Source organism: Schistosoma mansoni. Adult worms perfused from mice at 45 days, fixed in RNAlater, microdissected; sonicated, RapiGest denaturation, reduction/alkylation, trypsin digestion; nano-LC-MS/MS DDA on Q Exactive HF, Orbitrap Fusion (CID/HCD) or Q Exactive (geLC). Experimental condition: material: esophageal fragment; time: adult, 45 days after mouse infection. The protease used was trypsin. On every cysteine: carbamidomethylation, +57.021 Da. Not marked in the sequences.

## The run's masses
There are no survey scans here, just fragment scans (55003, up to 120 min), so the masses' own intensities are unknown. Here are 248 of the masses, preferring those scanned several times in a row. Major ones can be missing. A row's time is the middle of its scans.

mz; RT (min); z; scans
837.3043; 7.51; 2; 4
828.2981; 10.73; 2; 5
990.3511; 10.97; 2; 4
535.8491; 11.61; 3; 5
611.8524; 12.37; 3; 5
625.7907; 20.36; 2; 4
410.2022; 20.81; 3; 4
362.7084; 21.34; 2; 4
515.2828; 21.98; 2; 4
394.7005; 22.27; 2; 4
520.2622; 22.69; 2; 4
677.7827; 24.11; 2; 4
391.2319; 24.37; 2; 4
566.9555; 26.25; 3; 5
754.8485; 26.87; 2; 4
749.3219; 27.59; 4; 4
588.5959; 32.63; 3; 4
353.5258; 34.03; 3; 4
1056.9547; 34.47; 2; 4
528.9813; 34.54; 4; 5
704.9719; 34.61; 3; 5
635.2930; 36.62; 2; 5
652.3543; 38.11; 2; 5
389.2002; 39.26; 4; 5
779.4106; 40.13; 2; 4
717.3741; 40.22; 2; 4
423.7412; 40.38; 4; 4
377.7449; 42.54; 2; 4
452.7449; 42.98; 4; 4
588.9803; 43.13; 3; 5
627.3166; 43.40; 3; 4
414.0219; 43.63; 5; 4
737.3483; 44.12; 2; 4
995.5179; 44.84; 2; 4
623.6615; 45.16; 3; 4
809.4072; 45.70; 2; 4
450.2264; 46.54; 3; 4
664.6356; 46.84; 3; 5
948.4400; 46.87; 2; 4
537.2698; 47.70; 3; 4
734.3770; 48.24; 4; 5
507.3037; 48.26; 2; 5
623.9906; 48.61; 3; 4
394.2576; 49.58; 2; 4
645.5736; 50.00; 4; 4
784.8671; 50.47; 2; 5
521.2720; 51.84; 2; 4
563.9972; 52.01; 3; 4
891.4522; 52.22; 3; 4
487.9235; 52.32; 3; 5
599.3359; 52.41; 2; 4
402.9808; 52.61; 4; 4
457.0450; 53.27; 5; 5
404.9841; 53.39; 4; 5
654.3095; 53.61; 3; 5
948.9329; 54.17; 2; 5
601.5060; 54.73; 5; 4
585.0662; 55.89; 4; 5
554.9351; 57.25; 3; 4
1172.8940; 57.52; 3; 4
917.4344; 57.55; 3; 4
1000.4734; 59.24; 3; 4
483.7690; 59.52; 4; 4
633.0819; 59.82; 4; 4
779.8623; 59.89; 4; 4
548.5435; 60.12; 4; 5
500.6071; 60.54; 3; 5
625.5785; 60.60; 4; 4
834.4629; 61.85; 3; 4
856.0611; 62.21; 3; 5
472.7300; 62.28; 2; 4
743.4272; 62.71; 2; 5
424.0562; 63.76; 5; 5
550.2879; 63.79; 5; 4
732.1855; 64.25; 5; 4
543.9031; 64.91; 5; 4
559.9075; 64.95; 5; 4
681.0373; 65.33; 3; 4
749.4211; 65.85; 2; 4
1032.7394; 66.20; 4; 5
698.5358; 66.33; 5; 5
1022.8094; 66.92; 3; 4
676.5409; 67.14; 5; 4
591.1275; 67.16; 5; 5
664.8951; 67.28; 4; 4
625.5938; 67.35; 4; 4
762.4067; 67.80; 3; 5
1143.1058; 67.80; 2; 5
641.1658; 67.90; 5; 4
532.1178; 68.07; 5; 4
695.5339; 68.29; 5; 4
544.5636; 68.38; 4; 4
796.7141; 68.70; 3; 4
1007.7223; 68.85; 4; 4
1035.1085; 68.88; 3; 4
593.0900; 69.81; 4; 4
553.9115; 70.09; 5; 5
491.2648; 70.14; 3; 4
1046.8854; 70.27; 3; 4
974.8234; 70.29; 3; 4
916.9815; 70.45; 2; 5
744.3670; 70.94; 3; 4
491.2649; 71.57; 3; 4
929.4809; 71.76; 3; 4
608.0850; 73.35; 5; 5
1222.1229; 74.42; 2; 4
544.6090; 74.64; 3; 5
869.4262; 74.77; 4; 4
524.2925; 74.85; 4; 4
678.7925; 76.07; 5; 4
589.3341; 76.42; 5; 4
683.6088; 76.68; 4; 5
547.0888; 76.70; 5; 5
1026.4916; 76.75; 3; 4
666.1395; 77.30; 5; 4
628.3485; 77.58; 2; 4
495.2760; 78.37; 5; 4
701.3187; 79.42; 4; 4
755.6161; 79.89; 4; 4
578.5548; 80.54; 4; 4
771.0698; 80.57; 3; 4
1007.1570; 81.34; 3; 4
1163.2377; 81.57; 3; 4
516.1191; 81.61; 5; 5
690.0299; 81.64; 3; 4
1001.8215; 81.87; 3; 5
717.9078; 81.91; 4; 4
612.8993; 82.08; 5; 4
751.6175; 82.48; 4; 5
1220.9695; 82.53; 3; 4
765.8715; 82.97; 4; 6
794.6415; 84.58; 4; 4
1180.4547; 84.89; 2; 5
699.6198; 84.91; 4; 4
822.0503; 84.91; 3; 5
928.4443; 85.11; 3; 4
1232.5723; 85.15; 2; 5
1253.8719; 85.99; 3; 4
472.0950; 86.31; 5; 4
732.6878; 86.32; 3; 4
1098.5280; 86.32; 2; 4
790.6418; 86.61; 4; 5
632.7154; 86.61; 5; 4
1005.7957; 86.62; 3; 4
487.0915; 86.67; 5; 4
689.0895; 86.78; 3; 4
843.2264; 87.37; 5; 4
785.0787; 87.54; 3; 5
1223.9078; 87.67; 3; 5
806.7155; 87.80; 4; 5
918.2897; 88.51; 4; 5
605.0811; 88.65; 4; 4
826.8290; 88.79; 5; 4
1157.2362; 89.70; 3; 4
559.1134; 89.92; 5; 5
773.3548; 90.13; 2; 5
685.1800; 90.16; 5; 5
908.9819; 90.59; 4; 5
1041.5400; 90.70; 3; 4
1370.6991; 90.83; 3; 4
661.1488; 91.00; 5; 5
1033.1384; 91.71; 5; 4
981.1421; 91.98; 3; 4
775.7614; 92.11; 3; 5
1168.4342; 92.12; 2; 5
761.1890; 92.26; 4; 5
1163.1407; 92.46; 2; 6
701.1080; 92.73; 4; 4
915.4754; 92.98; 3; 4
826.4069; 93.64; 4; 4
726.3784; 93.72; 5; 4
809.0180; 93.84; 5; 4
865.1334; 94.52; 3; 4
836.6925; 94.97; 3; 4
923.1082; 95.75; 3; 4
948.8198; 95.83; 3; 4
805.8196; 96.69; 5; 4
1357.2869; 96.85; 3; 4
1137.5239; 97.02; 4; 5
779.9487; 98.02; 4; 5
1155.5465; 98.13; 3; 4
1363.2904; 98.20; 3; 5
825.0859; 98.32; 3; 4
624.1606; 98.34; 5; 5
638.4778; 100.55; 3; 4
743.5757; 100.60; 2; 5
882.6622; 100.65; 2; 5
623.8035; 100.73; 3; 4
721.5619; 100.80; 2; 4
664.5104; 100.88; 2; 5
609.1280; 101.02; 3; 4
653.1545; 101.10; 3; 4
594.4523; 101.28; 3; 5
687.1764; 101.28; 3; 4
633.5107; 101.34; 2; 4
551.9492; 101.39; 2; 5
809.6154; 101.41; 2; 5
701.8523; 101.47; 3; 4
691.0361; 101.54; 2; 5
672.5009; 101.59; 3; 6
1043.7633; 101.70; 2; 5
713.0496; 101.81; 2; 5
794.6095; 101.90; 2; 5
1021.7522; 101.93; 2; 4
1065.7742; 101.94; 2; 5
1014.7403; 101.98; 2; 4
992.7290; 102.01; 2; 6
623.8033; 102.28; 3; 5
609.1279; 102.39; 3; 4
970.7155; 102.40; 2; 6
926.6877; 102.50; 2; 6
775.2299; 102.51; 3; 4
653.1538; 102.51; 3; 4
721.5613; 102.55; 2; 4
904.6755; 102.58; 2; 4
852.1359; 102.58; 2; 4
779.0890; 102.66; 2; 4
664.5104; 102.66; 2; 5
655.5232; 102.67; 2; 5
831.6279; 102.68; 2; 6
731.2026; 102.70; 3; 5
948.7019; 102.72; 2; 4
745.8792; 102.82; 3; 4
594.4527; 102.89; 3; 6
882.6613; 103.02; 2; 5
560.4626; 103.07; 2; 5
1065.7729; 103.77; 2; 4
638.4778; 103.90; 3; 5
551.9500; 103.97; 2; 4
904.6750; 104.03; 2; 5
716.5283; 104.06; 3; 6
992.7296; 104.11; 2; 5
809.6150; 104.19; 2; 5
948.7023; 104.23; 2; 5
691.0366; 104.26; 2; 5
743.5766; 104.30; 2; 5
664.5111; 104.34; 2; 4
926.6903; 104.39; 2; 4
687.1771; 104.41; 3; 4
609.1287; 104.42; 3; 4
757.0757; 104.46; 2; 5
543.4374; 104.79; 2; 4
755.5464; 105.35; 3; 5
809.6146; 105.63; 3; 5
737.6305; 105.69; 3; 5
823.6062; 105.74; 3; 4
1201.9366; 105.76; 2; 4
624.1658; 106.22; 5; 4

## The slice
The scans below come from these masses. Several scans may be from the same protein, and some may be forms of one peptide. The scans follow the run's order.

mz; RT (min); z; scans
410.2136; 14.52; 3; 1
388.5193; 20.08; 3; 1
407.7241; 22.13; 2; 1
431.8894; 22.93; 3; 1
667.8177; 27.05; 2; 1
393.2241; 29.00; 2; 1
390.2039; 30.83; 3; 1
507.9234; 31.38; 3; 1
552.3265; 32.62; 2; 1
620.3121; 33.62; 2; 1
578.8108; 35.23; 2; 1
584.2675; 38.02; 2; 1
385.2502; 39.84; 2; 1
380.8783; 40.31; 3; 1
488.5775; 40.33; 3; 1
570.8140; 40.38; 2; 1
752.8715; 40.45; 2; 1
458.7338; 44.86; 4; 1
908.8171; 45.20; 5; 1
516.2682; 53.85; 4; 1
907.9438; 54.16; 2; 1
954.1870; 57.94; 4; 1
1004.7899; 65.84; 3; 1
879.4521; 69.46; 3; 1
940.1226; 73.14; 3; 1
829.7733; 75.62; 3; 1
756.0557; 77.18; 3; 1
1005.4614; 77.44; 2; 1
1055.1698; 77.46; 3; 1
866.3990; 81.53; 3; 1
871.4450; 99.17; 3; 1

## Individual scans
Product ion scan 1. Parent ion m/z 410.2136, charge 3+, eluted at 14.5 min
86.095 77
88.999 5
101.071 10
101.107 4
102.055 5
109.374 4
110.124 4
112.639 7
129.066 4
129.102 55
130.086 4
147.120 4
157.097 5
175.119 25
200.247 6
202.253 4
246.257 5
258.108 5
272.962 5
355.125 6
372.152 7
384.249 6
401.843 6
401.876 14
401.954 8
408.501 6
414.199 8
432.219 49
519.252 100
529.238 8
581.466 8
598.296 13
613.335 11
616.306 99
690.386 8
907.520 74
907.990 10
Ion assignments: 86.095 = imm L/I | 101.071 = imm Q | 101.107 = imm K | 102.055 = imm E | 175.119 = y1+ | 258.108 = int QE | 372.152 = int QEN | 432.219 = y3+ | 519.252 = y4+ | 598.296 = y5-H2O+ | 613.335 = b5+ | 616.306 = y5+
First choice: IKQENPSEQR
Chance of being right: 90%

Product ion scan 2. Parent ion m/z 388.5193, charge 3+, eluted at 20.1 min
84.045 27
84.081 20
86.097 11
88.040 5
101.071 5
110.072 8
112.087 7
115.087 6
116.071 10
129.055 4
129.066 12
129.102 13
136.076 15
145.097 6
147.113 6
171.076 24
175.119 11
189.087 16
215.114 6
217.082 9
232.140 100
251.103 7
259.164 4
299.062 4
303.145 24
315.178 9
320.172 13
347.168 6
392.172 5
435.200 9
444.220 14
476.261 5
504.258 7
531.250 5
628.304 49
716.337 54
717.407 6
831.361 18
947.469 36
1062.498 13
Ion assignments: 88.040 = imm D | 112.087 = imm R-NH3 | 136.076 = imm Y | 175.119 = y1+ | 189.087 = a2+ | 215.114 = y2-NH3+ | 217.082 = b2+ | 232.140 = y2+ | 320.172 = int YR | 347.168 = y3+ | 435.200 = int DYR | 444.220 = y4+ | 504.258 = int YRPS | 531.250 = y5+ | 628.304 = y6+ | 947.469 = y8+ | 1062.498 = y9+
First choice: TDYRPSPDGR
Chance of being right: 99%

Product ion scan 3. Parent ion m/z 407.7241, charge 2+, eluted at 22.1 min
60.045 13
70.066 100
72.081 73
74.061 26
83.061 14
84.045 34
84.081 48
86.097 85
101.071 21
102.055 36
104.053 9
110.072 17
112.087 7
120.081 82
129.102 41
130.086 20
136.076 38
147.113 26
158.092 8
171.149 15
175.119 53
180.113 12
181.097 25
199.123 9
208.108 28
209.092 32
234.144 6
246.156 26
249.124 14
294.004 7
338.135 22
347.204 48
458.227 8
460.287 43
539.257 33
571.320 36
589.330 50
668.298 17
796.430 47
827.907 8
Ion assignments: 70.066 = imm P | 74.061 = imm T | 84.045 = imm E-H2O | 86.097 = imm L/I | 101.071 = a1+ | 102.055 = imm E | 112.087 = imm R-NH3 | 158.092 = y1-NH3+ | 175.119 = y1+ | 208.108 = b2-H2O+ | 209.092 = b2-NH3+ | 246.156 = y2+ | 338.135 = b3-NH3+ | 347.204 = y3+ | 460.287 = y4+ | 571.320 = y5-H2O+ | 589.330 = y5+
First choice: QPELTAR
Chance of being right: 99%

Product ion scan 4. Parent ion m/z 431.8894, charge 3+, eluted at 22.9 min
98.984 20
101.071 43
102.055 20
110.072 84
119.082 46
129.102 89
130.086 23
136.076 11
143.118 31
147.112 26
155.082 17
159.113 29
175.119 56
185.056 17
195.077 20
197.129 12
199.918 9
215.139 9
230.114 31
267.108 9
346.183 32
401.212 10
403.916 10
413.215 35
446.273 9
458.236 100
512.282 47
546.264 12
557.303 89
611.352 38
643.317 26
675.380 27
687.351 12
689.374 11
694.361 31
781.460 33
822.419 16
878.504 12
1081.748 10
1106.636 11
Ion assignments: 101.071 = imm Q | 102.055 = imm E | 110.072 = imm H | 175.119 = y1+ | 230.114 = b2+ | 401.212 = y3+ | 458.236 = y4+ | 557.303 = y5+ | 694.361 = y6+ | 822.419 = y7+
First choice: TQLEQHVGPER
Chance of being right: 99%

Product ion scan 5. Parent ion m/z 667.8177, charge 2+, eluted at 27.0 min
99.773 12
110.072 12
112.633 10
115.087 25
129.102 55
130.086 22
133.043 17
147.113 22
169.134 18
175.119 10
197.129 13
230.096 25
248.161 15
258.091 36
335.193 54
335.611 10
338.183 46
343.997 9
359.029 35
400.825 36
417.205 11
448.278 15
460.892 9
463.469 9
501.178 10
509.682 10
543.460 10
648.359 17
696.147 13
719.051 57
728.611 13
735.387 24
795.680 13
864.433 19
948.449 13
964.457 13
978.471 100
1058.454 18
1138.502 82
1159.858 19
Ion assignments: 129.102 = y1-H2O+ | 130.086 = y1-NH3+ | 133.043 = imm C(cam) | 147.113 = y1+ | 169.134 = a2+ | 197.129 = b2+ | 230.096 = int PC-CO | 248.161 = y2+ | 258.091 = int PC | 335.193 = y3+ | 448.278 = y4+ | 501.178 = int PCNE | 648.359 = y6+ | 735.387 = y7+ | 864.433 = y8+ | 978.471 = y9+ | 1138.502 = y10+
First choice: VPCNESEALSTK
Chance of being right: 99%

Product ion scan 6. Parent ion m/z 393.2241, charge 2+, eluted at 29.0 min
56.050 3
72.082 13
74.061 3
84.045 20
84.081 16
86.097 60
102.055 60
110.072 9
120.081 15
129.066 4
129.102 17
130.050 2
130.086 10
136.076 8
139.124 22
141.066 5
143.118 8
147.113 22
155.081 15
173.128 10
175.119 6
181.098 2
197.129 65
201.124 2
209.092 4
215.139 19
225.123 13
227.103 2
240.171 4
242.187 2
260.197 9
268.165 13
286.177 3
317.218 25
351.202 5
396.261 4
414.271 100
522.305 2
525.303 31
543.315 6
Ion assignments: 84.045 = imm E-H2O | 84.081 = imm K-NH3 | 86.097 = imm L/I | 102.055 = a1+ | 129.102 = y1-H2O+ | 130.086 = y1-NH3+ | 147.113 = y1+ | 155.081 = int PG | 209.092 = int EP-H2O | 215.139 = a2+ | 225.123 = b2-H2O+ | 227.103 = int EP | 242.187 = y2-H2O+ | 260.197 = y2+ | 268.165 = int PGL | 317.218 = y3+ | 396.261 = y4-H2O+ | 414.271 = y4+ | 525.303 = y5-H2O+ | 543.315 = y5+
First choice: ELEPGLK
Chance of being right: 99%

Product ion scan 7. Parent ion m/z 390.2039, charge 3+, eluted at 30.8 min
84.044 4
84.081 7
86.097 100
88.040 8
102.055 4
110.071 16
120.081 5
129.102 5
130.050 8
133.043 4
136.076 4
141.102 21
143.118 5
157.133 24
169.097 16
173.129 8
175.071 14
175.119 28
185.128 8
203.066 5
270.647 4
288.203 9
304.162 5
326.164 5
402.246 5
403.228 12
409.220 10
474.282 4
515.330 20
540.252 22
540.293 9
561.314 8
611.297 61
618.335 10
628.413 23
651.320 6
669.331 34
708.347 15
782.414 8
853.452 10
Ion assignments: 84.044 = imm E-H2O | 86.097 = imm L/I | 88.040 = a1+ | 102.055 = imm E | 110.071 = imm H | 157.133 = int IA-CO | 175.071 = a2+ | 175.119 = y1+ | 185.128 = int IA | 203.066 = b2+ | 270.647 = y4++ | 304.162 = y2+ | 326.164 = y5-H2O++ | 403.228 = y3+ | 540.293 = y4+ | 651.320 = y5-H2O+ | 669.331 = y5+ | 782.414 = y6+ | 853.452 = y7+
First choice: DSIAIEHVER
Chance of being right: 99%

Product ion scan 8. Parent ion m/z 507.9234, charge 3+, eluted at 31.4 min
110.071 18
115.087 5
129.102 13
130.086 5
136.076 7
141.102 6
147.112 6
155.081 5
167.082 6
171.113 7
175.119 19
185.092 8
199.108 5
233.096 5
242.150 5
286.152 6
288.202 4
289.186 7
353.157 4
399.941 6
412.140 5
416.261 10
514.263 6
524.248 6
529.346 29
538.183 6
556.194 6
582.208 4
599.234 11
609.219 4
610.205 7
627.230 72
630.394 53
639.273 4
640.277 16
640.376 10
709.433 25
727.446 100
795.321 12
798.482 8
Ion assignments: 110.071 = imm H | 171.113 = int PT-CO | 175.119 = y1+ | 199.108 = int PT | 242.150 = int LQ | 288.202 = y2+ | 353.157 = int HSGA | 412.140 = b3+ | 416.261 = y3+ | 529.346 = y4+ | 538.183 = b5-H2O+ | 556.194 = b5+ | 599.234 = a6+ | 609.219 = b6-H2O+ | 610.205 = b6-NH3+ | 627.230 = b6+ | 630.394 = y5+ | 709.433 = y6-H2O+ | 727.446 = y6+ | 795.321 = b8+ | 798.482 = y7+
First choice: CNHSGAPAPTLQIR
Chance of being right: 99%

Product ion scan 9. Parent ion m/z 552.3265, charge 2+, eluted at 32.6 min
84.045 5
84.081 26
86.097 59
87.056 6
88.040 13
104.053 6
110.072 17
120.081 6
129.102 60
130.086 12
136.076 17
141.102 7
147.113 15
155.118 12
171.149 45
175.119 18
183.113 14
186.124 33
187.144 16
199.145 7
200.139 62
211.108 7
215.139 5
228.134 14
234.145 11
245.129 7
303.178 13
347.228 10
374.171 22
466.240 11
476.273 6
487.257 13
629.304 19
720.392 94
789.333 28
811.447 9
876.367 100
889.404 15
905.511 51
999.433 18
Ion assignments: 84.045 = imm E-H2O | 84.081 = imm K-NH3 | 86.097 = imm L/I | 120.081 = imm F | 129.102 = y1-H2O+ | 130.086 = y1-NH3+ | 147.113 = y1+ | 171.149 = a2+ | 199.145 = b2+ | 234.145 = y2+ | 347.228 = y3+ | 374.171 = int PFE | 476.273 = y4+ | 487.257 = int PFEL | 720.392 = y6+ | 905.511 = y8+
First choice: VVGKPFELSK
Chance of being right: 99%
Probable second peptide in the scan: NLSCYYQR [z=2] - 175.119 = y1+ | 228.134 = b2+ | 303.178 = y2+ | 466.240 = y3+ | 629.304 = y4+ | 789.333 = y5+ | 876.367 = y6+

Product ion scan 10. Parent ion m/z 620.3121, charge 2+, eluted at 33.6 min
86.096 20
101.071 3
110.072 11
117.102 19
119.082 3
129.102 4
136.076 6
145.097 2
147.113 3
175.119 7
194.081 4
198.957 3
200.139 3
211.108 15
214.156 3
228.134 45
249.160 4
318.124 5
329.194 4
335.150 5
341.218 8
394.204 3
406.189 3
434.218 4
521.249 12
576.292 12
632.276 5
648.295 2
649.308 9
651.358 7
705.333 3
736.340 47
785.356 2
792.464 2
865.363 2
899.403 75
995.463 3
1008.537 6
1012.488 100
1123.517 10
Ion assignments: 86.096 = imm L/I | 101.071 = imm Q | 136.076 = imm Y | 175.119 = y1+ | 200.139 = a2+ | 211.108 = b2-NH3+ | 228.134 = b2+ | 318.124 = y2-NH3+ | 335.150 = y2+ | 341.218 = b3+ | 434.218 = y3+ | 521.249 = y4+ | 632.276 = y5-NH3+ | 649.308 = y5+ | 736.340 = y6+ | 899.403 = y7+ | 995.463 = y8-NH3+ | 1012.488 = y8+ | 1123.517 = y9-NH3+
First choice: VQLYSQSVCR
Chance of being right: 99%
Probable second peptide in the scan: TARPPQLNDCEGLACR [z=3] - 329.194 = b3+ | 406.189 = y3+ | 576.292 = y5+ | 651.358 = b6+ | 705.333 = y6+ | 865.363 = y7+

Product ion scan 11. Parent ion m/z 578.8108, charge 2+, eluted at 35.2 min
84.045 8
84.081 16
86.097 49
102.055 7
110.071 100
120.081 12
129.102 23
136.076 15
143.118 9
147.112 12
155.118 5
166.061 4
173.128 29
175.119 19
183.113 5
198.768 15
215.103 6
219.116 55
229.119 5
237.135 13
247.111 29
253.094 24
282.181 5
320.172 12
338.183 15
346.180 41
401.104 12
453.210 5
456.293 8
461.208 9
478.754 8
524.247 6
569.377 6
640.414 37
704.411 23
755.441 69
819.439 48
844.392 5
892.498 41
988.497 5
Ion assignments: 86.097 = imm L/I | 110.071 = imm H | 173.128 = a2+ | 175.119 = y1+ | 183.113 = b2-H2O+ | 320.172 = b3-H2O+ | 338.183 = b3+ | 346.180 = int M(ox)VV | 453.210 = b4+ | 456.293 = y4-CH4SO+ | 478.754 = y8++ | 524.247 = b5+ | 569.377 = y5-CH4SO+ | 640.414 = y6-CH4SO+ | 704.411 = y6+ | 755.441 = y7-CH4SO+ | 819.439 = y7+ | 892.498 = y8-CH4SO+
First choice: SLHDAIM(ox)VVR
Chance of being right: 99%

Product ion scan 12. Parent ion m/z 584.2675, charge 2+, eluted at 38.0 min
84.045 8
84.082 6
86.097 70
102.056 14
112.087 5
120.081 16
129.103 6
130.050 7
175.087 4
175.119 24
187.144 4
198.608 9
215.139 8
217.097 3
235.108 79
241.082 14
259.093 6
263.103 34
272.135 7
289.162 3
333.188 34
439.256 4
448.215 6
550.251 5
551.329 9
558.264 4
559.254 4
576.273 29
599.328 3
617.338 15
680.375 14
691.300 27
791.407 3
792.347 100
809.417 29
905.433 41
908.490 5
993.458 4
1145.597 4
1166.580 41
Ion assignments: 84.045 = imm Q-NH3 | 86.097 = imm L/I | 112.087 = imm R-NH3 | 120.081 = imm F | 175.119 = y1+ | 187.144 = int IT-CO | 215.139 = int IT | 235.108 = a2+ | 263.103 = b2+ | 333.188 = y3+ | 448.215 = y4+ | 558.264 = y5-H2O+ | 576.273 = y5+ | 691.300 = y6+ | 792.347 = y7+ | 905.433 = y8+
First choice: DFITDQDGTR
Chance of being right: 99%

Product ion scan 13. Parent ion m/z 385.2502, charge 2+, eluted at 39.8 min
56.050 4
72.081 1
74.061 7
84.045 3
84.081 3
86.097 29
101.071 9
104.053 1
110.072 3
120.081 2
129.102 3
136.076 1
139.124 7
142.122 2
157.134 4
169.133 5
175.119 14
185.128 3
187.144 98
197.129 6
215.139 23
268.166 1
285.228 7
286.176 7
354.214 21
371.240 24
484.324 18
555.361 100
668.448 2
Ion assignments: 72.081 = imm V | 74.061 = a1+ | 86.097 = imm L/I | 157.134 = int LA-CO | 175.119 = y1+ | 185.128 = int LA | 187.144 = a2+ | 197.129 = b2-H2O+ | 215.139 = b2+ | 268.166 = b3-H2O+ | 286.176 = b3+ | 354.214 = y3-NH3+ | 371.240 = y3+ | 484.324 = y4+ | 555.361 = y5+ | 668.448 = y6+
First choice: TLALPVR
Chance of being right: 99%

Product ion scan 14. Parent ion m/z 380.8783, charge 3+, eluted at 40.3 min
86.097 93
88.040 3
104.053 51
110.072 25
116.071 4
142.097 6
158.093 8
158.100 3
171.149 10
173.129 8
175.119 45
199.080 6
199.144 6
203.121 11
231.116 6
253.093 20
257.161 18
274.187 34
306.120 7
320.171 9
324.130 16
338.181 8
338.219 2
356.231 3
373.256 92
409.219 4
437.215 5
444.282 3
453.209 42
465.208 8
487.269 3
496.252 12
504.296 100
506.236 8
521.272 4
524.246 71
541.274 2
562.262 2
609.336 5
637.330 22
Against scan 11, this peptide measures about 15.99 Da lighter. Shared peaks include that scan's b3+, b4+, b5+ and y1+.
Ion assignments: 86.097 = imm L/I | 88.040 = imm D | 104.053 = imm M | 110.072 = imm H | 158.093 = y1-NH3+ | 171.149 = int VV-CO | 173.129 = a2+ | 175.119 = y1+ | 199.144 = int VV | 203.121 = int MV-CO | 231.116 = int MV | 253.093 = int HD | 257.161 = y2-NH3+ | 274.187 = y2+ | 320.171 = b3-H2O+ | 324.130 = int HDA | 338.181 = b3+ | 356.231 = y3-NH3+ | 373.256 = y3+ | 437.215 = int LHDA | 453.209 = b4+ | 487.269 = y4-NH3+ | 496.252 = a5+ | 504.296 = y4+ | 506.236 = b5-H2O+ | 524.246 = b5+ | 609.336 = a6+ | 637.330 = b6+
First choice: SLHDAIMVVR
Chance of being right: 99%

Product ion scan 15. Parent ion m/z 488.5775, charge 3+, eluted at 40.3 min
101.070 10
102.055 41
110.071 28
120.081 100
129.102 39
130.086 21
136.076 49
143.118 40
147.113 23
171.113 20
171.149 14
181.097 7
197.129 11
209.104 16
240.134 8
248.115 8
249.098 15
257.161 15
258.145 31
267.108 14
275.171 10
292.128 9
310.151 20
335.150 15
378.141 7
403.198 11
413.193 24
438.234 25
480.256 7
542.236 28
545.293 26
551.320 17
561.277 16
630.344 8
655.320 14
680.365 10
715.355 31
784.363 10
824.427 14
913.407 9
Ion assignments: 101.070 = imm Q | 102.055 = imm E | 110.071 = imm H | 120.081 = imm F | 129.102 = y1-H2O+ | 130.086 = y1-NH3+ | 136.076 = imm Y | 147.113 = y1+ | 249.098 = int HE-H2O | 257.161 = y2-H2O+ | 258.145 = y2-NH3+ | 267.108 = int HE | 275.171 = y2+ | 292.128 = int YQ | 413.193 = b3+ | 438.234 = y3+ | 542.236 = b4+ | 551.320 = y4+ | 655.320 = b5+ | 680.365 = y5+ | 784.363 = b6+ | 913.407 = b7+
First choice: FQHEIEELYQK
Chance of being right: 99%

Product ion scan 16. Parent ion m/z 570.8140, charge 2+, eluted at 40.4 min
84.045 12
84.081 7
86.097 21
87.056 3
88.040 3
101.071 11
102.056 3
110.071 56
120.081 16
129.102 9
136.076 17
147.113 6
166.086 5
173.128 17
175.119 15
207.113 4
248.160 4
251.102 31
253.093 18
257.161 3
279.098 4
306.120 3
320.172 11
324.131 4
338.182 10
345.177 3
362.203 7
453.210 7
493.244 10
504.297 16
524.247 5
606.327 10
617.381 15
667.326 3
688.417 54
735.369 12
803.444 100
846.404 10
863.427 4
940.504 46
Same neutral mass as scan 14, at another charge and at about the same time. Shared peaks include scan 14's b3+, b4+, b5+, y1+ and y4+.
Ion assignments: 86.097 = imm L/I | 88.040 = imm D | 110.071 = imm H | 173.128 = a2+ | 175.119 = y1+ | 253.093 = int HD | 257.161 = y2-NH3+ | 320.172 = b3-H2O+ | 324.131 = int HDA | 338.182 = b3+ | 453.210 = b4+ | 504.297 = y4+ | 524.247 = b5+ | 617.381 = y5+ | 688.417 = y6+ | 803.444 = y7+ | 940.504 = y8+
First choice: SLHDAIMVVR
Chance of being right: 99%
Probable second peptide in the scan: DYQELMNTK [z=2] - 147.113 = y1+ | 248.160 = y2+ | 279.098 = b2+ | 362.203 = y3+ | 493.244 = y4+ | 606.327 = y5+ | 735.369 = y6+ | 863.427 = y7+

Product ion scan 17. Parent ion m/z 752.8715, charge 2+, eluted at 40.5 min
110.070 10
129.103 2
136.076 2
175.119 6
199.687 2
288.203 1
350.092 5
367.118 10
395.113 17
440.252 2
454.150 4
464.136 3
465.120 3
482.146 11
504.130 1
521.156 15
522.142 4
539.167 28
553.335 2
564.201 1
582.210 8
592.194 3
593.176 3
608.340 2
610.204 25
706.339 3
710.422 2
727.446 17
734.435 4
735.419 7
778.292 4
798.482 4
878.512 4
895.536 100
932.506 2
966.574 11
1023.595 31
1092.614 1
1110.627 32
Compared with scan 8, this peptide measures about 17.02 Da lighter. Recurring here: that scan's y1+, y2+, y6+ and y7+. Moved by the same mass: that scan's b3+ to 395.113, b5+ to 539.167, b6+ to 610.204, b8+ to 778.292.
Ion assignments: 110.070 = imm H | 175.119 = y1+ | 288.203 = y2+ | 367.118 = a3+ | 395.113 = b3+ | 440.252 = int PTLQ | 454.150 = a4+ | 464.136 = b4-H2O+ | 465.120 = b4-NH3+ | 482.146 = b4+ | 521.156 = b5-H2O+ | 522.142 = b5-NH3+ | 539.167 = b5+ | 553.335 = int PTLQI | 582.210 = a6+ | 592.194 = b6-H2O+ | 593.176 = b6-NH3+ | 608.340 = int PAPTLQ | 610.204 = b6+ | 710.422 = y6-NH3+ | 727.446 = y6+ | 778.292 = b8+ | 798.482 = y7+ | 878.512 = y8-NH3+ | 895.536 = y8+ | 966.574 = y9+ | 1023.595 = y10+ | 1092.614 = y11-H2O+ | 1110.627 = y11+
First choice: CN(-nh3)HSGAPAPTLQIR
Chance of being right: 75%

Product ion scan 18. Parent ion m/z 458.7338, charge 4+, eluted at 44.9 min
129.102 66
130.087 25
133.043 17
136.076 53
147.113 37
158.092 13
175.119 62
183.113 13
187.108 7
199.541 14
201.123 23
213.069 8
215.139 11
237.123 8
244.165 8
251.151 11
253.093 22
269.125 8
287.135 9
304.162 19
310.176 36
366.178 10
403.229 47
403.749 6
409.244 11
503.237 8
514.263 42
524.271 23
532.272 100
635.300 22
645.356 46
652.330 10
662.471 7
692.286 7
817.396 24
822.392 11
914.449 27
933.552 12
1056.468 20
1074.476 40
Ion assignments: 133.043 = a1+ | 158.092 = y1-NH3+ | 175.119 = y1+ | 251.151 = int LH | 253.093 = int HD | 287.135 = y2-NH3+ | 304.162 = y2+ | 366.178 = int LHD | 403.229 = y3+ | 503.237 = int HLHD | 514.263 = y4-H2O+ | 532.272 = y4+ | 645.356 = y5+ | 692.286 = b6-NH3+ | 822.392 = b7+ | 1056.468 = b9-H2O+ | 1074.476 = b9+
First choice: CPSNLHLHDIIEVER
Chance of being right: 99%

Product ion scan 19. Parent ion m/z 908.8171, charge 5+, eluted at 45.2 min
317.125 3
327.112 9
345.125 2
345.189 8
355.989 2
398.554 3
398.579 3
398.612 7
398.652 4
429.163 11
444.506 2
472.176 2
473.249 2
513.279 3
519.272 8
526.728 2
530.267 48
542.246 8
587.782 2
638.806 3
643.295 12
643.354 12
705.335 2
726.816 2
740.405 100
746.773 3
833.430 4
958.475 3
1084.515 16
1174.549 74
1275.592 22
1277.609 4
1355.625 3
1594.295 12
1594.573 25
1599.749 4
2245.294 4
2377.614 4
Ion assignments: no assignments
First choice: unidentified

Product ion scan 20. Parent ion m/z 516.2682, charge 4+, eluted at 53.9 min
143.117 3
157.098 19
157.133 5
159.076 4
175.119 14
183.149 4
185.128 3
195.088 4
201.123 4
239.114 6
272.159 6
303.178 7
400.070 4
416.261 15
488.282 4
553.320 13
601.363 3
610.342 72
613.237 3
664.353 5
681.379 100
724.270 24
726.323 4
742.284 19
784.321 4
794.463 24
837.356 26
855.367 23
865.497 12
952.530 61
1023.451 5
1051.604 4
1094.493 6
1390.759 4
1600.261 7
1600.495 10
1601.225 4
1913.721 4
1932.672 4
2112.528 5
Ion assignments: 157.098 = b2+ | 157.133 = int AI-CO | 159.076 = int SA | 175.119 = y1+ | 185.128 = int AI | 195.088 = int GH | 239.114 = int TH | 272.159 = int SAI | 303.178 = y2+ | 416.261 = y3+ | 553.320 = y4+ | 610.342 = y5+ | 664.353 = y6-NH3+ | 681.379 = y6+ | 784.321 = b7+ | 794.463 = y7+ | 865.497 = y8+ | 952.530 = y9+ | 1051.604 = y10+
First choice: GVEMTHENLVSAIAGHLQR
Chance of being right: 99%

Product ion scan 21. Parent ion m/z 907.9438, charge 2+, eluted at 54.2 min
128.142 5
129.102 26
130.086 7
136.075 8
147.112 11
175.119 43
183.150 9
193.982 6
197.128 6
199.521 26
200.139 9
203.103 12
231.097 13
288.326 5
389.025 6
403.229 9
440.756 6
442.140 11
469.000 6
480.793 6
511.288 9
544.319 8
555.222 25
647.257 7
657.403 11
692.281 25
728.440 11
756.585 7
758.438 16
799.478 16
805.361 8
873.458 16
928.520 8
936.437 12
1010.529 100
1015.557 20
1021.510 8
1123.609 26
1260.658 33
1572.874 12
Compared with scan 18, the neutral mass is about 17.03 Da lighter. The peaks in common include that scan's y1+ and y3+. Shifted by that mass: scan 18's b7+ to 805.361.
Ion assignments: 175.119 = y1+ | 403.229 = y3+ | 442.140 = b4+ | 555.222 = b5+ | 692.281 = b6+ | 758.438 = y6+ | 805.361 = b7+ | 873.458 = y7+ | 1010.529 = y8+ | 1123.609 = y9+ | 1260.658 = y10+
First choice: CPSN(-nh3)LHLHDIIEVER
Chance of being right: 70%

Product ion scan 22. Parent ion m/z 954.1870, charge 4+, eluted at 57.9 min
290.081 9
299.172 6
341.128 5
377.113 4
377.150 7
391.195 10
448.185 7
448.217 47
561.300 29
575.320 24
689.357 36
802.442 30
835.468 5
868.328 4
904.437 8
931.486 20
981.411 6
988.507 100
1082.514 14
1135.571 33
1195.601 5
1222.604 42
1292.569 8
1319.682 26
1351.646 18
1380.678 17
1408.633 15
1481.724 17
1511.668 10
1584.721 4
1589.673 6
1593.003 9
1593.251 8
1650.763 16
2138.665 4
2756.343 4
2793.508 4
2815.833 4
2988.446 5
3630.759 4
Ion assignments: 290.081 = int CE | 299.172 = int NAL | 377.113 = int CES | 377.150 = b3+ | 391.195 = y3+ | 448.185 = b4+ | 448.217 = y4+ | 561.300 = y5+ | 689.357 = y6+ | 802.442 = y7+ | 931.486 = y8+ | 988.507 = y9+ | 1135.571 = y10+ | 1222.604 = y11+ | 1351.646 = y12+ | 1511.668 = y13+
First choice: TQM(ox)ACGGSVQTTVHGLSDNALGTCESFGEIQIGSER
Chance of being right: 90%

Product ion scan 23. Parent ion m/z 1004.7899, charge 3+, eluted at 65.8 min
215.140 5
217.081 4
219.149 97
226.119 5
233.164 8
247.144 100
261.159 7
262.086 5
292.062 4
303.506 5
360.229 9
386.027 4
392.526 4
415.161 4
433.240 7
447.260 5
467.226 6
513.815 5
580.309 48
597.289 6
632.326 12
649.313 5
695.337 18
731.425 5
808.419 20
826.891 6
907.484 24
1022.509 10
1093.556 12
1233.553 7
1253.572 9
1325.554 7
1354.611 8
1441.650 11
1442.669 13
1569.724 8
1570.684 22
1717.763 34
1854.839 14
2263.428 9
Ion assignments: 217.081 = int ES | 219.149 = a2+ | 233.164 = int FI-CO | 247.144 = b2+ | 261.159 = int FI | 262.086 = int TC | 360.229 = b3+ | 447.260 = b4+ | 467.226 = y3+ | 580.309 = y4+ | 695.337 = y5+ | 808.419 = y6+ | 907.484 = y7+ | 1022.509 = y8+ | 1093.556 = y9+ | 1253.572 = y10+ | 1354.611 = y11+ | 1441.650 = y12+ | 1442.669 = b13+ | 1570.684 = y13+ | 1717.763 = y14+ | 1854.839 = y15+
First choice: VFISSSYDASTHFESTCADVLDLYER
Chance of being right: 99%

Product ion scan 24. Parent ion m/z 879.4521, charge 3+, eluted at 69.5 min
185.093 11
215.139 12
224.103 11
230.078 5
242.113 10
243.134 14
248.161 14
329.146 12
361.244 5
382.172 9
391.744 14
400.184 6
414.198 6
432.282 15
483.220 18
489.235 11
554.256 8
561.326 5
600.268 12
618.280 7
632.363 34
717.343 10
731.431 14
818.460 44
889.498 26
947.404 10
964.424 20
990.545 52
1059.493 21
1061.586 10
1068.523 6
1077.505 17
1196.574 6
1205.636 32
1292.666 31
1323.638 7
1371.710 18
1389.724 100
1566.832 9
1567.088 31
Ion assignments: 185.093 = int PS | 215.139 = a2+ | 224.103 = int PSG-H2O | 230.078 = int DN | 242.113 = int PSG | 243.134 = b2+ | 248.161 = y2+ | 329.146 = int VDN | 361.244 = y3+ | 400.184 = int PSGSA | 414.198 = int DNLA | 432.282 = y4+ | 489.235 = b4-H2O+ | 561.326 = y5+ | 618.280 = b5-H2O+ | 632.363 = y6+ | 717.343 = b6-H2O+ | 731.431 = y7+ | 818.460 = y8+ | 889.498 = y9+ | 947.404 = b8-NH3+ | 964.424 = b8+ | 990.545 = y10+ | 1059.493 = b9-H2O+ | 1061.586 = y11+ | 1077.505 = b9+ | 1205.636 = y13+ | 1292.666 = y14+ | 1371.710 = y15-H2O+ | 1389.724 = y15+
First choice: ELYTEVDNLAVPSGSATASVAEALTK
Chance of being right: 99%

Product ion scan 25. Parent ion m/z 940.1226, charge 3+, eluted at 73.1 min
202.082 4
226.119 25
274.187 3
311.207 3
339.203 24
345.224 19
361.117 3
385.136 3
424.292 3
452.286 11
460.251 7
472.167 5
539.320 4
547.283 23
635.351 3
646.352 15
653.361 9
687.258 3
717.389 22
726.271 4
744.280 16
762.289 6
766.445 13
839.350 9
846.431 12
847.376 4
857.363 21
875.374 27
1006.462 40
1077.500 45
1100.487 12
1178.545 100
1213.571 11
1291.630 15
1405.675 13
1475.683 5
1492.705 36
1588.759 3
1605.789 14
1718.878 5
Ion assignments: 202.082 = int SN | 226.119 = int PQ | 274.187 = y2+ | 339.203 = int IPQ | 345.224 = y3+ | 361.117 = int ACE | 385.136 = b4-H2O+ | 452.286 = int IPQI | 460.251 = y4+ | 472.167 = b5-H2O+ | 539.320 = int PQIIS | 547.283 = y5+ | 646.352 = y6+ | 653.361 = int PQIISN | 687.258 = b7-H2O+ | 717.389 = y7+ | 744.280 = b8-H2O+ | 762.289 = b8+ | 846.431 = y8+ | 847.376 = a9+ | 857.363 = b9-H2O+ | 875.374 = b9+ | 1006.462 = y9+ | 1077.500 = y10+ | 1100.487 = b11+ | 1178.545 = y11+ | 1213.571 = b12+ | 1291.630 = y12+ | 1405.675 = y13+ | 1475.683 = y14-NH3+ | 1492.705 = y14+ | 1588.759 = y15-NH3+ | 1605.789 = y15+ | 1718.878 = y16+
First choice: EGTDSSQGIPQIISNITACEAVSDAVR
Chance of being right: 99%

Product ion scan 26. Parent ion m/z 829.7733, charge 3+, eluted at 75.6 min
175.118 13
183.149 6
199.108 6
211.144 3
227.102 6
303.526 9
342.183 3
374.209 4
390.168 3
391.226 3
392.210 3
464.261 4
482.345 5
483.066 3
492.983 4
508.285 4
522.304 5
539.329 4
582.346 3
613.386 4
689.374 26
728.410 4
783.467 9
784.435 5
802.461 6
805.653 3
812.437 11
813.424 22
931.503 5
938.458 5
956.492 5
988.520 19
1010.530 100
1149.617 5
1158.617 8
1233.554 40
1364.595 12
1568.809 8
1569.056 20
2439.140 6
Ion assignments: 175.118 = y1+ | 374.209 = int PYL | 464.261 = y4+ | 689.374 = y6+ | 802.461 = y7+ | 931.503 = y8+ | 956.492 = b8+ | 988.520 = y9+ | 1149.617 = b10-NH3+ | 1158.617 = y11+
First choice: FGKSPYLYPLYGLGELPQAFAR
Chance of being right: 90%
Probable second peptide in the scan: RVLIMDTCEDMIPEYLSFVR [z=3] - 482.345 = b4+ | 508.285 = y4+ | 613.386 = b5+ | 728.410 = b6+ | 784.435 = y6+ | 1010.530 = y8+ | 1233.554 = b10+ | 1364.595 = b11+

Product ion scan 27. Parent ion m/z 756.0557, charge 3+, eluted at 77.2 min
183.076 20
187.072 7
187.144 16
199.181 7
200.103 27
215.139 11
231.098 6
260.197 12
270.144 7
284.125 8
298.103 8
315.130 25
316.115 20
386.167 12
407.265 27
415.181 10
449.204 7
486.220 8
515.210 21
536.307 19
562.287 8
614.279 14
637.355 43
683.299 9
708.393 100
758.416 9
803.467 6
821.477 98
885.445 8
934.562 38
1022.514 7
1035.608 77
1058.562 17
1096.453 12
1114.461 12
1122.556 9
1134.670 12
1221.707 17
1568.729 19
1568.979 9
Ion assignments: 183.076 = b2-NH3+ | 187.072 = int DA | 187.144 = int TL-CO | 200.103 = b2+ | 215.139 = int TL | 231.098 = int TE | 260.197 = y2+ | 298.103 = b3-NH3+ | 315.130 = b3+ | 316.115 = int DAE | 386.167 = b4+ | 407.265 = y3+ | 415.181 = int DAEV | 449.204 = int ATEF | 515.210 = b5+ | 536.307 = y4+ | 614.279 = b6+ | 637.355 = y5+ | 708.393 = y6+ | 803.467 = y7-H2O+ | 821.477 = y7+ | 934.562 = y8+ | 1035.608 = y9+ | 1114.461 = b12-H2O+ | 1134.670 = y10+ | 1221.707 = y11+
First choice: AQDAEVGDGTTSVTLLATEFLK
Chance of being right: 99%

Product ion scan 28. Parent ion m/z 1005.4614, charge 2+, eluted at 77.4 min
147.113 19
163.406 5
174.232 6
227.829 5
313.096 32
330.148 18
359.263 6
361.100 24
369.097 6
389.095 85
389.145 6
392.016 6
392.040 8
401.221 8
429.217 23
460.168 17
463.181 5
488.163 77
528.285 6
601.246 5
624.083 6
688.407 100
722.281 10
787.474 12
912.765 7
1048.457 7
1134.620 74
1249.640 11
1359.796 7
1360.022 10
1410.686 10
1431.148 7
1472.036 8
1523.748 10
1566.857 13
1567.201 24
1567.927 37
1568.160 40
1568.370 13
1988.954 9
Ion assignments: 147.113 = y1+ | 330.148 = int PTM | 359.263 = y3+ | 361.100 = a3+ | 389.095 = b3+ | 389.145 = int ICD | 429.217 = int VPTM | 460.168 = a4+ | 463.181 = int DPSY | 488.163 = b4+ | 601.246 = b5+ | 688.407 = y6+ | 787.474 = y7+ | 1134.620 = y10+ | 1249.640 = y11+
First choice: CN(-nh3)MVICDPSYVPTMVIK
Chance of being right: 70%

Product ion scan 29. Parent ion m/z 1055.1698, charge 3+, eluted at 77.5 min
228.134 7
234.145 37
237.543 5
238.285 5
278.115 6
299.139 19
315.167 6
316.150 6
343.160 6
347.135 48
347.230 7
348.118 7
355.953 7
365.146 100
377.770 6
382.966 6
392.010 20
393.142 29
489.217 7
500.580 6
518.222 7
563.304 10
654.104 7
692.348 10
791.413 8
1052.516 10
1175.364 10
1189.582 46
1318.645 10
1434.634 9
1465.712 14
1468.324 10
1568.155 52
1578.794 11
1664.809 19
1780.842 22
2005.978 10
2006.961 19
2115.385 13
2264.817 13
Ion assignments: 228.134 = int NI | 234.145 = y2+ | 278.115 = int YGG | 316.150 = int IDS | 343.160 = int NID | 347.135 = b3-H2O+ | 347.230 = y3+ | 348.118 = b3-NH3+ | 365.146 = b3+ | 393.142 = int YGGD | 563.304 = y5+ | 692.348 = y6+ | 791.413 = y7+ | 1052.516 = y9+ | 1189.582 = y10+ | 1318.645 = y24++ | 1664.809 = y14+ | 2006.961 = y17+
First choice: NSYYGGDITSVNIDSLFQHFNVETDISK
Chance of being right: 90%

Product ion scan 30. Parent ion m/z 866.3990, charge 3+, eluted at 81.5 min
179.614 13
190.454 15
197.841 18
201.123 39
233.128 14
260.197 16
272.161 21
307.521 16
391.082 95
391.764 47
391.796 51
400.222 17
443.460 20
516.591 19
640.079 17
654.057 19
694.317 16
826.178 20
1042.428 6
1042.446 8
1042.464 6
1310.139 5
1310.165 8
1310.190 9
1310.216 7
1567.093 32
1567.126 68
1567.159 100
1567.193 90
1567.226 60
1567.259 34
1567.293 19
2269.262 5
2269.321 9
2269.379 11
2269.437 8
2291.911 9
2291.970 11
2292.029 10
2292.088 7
Ion assignments: no assignments
First choice: no peptide assigned

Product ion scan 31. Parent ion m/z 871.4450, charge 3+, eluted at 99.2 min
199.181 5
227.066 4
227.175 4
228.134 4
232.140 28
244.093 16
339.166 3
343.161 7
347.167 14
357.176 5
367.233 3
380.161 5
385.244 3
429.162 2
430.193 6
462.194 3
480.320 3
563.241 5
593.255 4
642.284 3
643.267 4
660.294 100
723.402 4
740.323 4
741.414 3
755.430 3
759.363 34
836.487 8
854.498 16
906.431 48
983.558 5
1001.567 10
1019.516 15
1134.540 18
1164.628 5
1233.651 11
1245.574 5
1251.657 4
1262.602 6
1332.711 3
Ion assignments: 199.181 = a2+ | 227.175 = b2+ | 228.134 = int QV | 232.140 = y2+ | 244.093 = int QD | 339.166 = int EQV-H2O | 343.161 = int VQD | 347.167 = y3+ | 357.176 = int EQV | 367.233 = b4-H2O+ | 385.244 = b4+ | 429.162 = int PTDD | 430.193 = int SVQD | 462.194 = y4+ | 480.320 = b5-H2O+ | 563.241 = y5+ | 642.284 = y6-H2O+ | 643.267 = y6-NH3+ | 660.294 = y6+ | 755.430 = b7+ | 759.363 = y7+ | 836.487 = b8-H2O+ | 854.498 = b8+ | 906.431 = y8+ | 983.558 = b9-H2O+ | 1001.567 = b9+ | 1019.516 = y9+ | 1134.540 = y10+ | 1164.628 = b10+ | 1233.651 = b11-H2O+ | 1245.574 = y11-NH3+ | 1251.657 = b11+ | 1262.602 = y11+ | 1332.711 = b12-H2O+
First choice: LLGTIEQVFYSVQDLFVPTDDGR
Chance of being right: 99%

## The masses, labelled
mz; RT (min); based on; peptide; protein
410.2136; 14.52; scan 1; IKQENPSEQR; T-complex protein 1 subunit eta (A0A3Q0KPW4)
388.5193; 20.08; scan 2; TDYRPSPDGR; long-chain-fatty-acid--CoA ligase (A0A3Q0KJU6)
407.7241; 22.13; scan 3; QPELTAR; long-chain-fatty-acid--CoA ligase (A0A3Q0KJU6)
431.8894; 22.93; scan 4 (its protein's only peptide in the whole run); TQLEQHVGPER; Eps8-related protein (A0A3Q0KN22) (rests on one peptide)
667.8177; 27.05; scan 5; VPCNESEALSTK; Rab GDP dissociation inhibitor (G4VC26)
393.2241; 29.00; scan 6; ELEPGLK; Rab GDP dissociation inhibitor (G4VC26)
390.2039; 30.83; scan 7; DSIAIEHVER; long-chain-fatty-acid--CoA ligase (A0A3Q0KJU6)
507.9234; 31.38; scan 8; CNHSGAPAPTLQIR; long-chain-fatty-acid--CoA ligase (A0A3Q0KJU6)
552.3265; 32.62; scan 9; VVGKPFELSK; Rab GDP dissociation inhibitor (G4VC26)
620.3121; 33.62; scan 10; VQLYSQSVCR; Rab GDP dissociation inhibitor (G4VC26)
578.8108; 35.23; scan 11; SLHDAIM(ox)VVR; T-complex protein 1 subunit eta (A0A3Q0KPW4)
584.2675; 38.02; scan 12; DFITDQDGTR; long-chain-fatty-acid--CoA ligase (A0A3Q0KJU6)
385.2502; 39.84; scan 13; TLALPVR; long-chain-fatty-acid--CoA ligase (A0A3Q0KJU6)
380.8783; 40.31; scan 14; SLHDAIMVVR; T-complex protein 1 subunit eta (A0A3Q0KPW4)
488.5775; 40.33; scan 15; FQHEIEELYQK; long-chain-fatty-acid--CoA ligase (A0A3Q0KJU6)
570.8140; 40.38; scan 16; SLHDAIMVVR; T-complex protein 1 subunit eta (A0A3Q0KPW4)
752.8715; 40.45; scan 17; CN(-nh3)HSGAPAPTLQIR (uncertain); long-chain-fatty-acid--CoA ligase (A0A3Q0KJU6), if the peptide is right
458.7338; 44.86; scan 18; CPSNLHLHDIIEVER; long-chain-fatty-acid--CoA ligase (A0A3Q0KJU6)
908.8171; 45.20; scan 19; unknown; -
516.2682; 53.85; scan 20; GVEMTHENLVSAIAGHLQR; long-chain-fatty-acid--CoA ligase (A0A3Q0KJU6)
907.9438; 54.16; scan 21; CPSN(-nh3)LHLHDIIEVER (uncertain); long-chain-fatty-acid--CoA ligase (A0A3Q0KJU6), if the peptide is right
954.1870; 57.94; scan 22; TQM(ox)ACGGSVQTTVHGLSDNALGTCESFGEIQIGSER; T-complex protein 1 subunit eta (A0A3Q0KPW4)
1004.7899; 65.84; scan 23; VFISSSYDASTHFESTCADVLDLYER; Rab GDP dissociation inhibitor (G4VC26)
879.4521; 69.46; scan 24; ELYTEVDNLAVPSGSATASVAEALTK; long-chain-fatty-acid--CoA ligase (A0A3Q0KJU6)
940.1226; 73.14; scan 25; EGTDSSQGIPQIISNITACEAVSDAVR; T-complex protein 1 subunit eta (A0A3Q0KPW4)
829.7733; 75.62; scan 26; FGKSPYLYPLYGLGELPQAFAR; Rab GDP dissociation inhibitor (G4VC26)
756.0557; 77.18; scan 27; AQDAEVGDGTTSVTLLATEFLK; T-complex protein 1 subunit eta (A0A3Q0KPW4)
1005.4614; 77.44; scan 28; CN(-nh3)MVICDPSYVPTMVIK (uncertain); Rab GDP dissociation inhibitor (G4VC26), if the peptide is right
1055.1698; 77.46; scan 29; NSYYGGDITSVNIDSLFQHFNVETDISK; Rab GDP dissociation inhibitor (G4VC26)
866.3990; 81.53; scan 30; unknown; -
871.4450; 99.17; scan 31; LLGTIEQVFYSVQDLFVPTDDGR; Rab GDP dissociation inhibitor (G4VC26)

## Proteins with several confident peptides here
- Scans 1, 11, 14, 16, 22, 25 and 27: 5 peptides of T-complex protein 1 subunit eta (A0A3Q0KPW4). These scans cover residues 12-38, 86-107, 144-153, 323-358 and 389-398 of its 542 residues.
- Scans 2, 3, 7, 8, 12, 13, 15, 18, 20 and 24: 10 peptides of long-chain-fatty-acid--CoA ligase (A0A3Q0KJU6). These scans cover residues 21-27, 79-88, 213-253, 317-335, 516-529, 564-580, 681-690 and 754-764 of its 768 residues. Scans 17 and 21 may belong here too.
- Scans 5, 6, 9, 10, 23, 26, 29 and 31: 8 peptides of Rab GDP dissociation inhibitor (G4VC26). These scans cover residues 36-63, 117-128, 213-244, 369-398 and 402-437 of its 446 residues. Scan 28 may belong here too.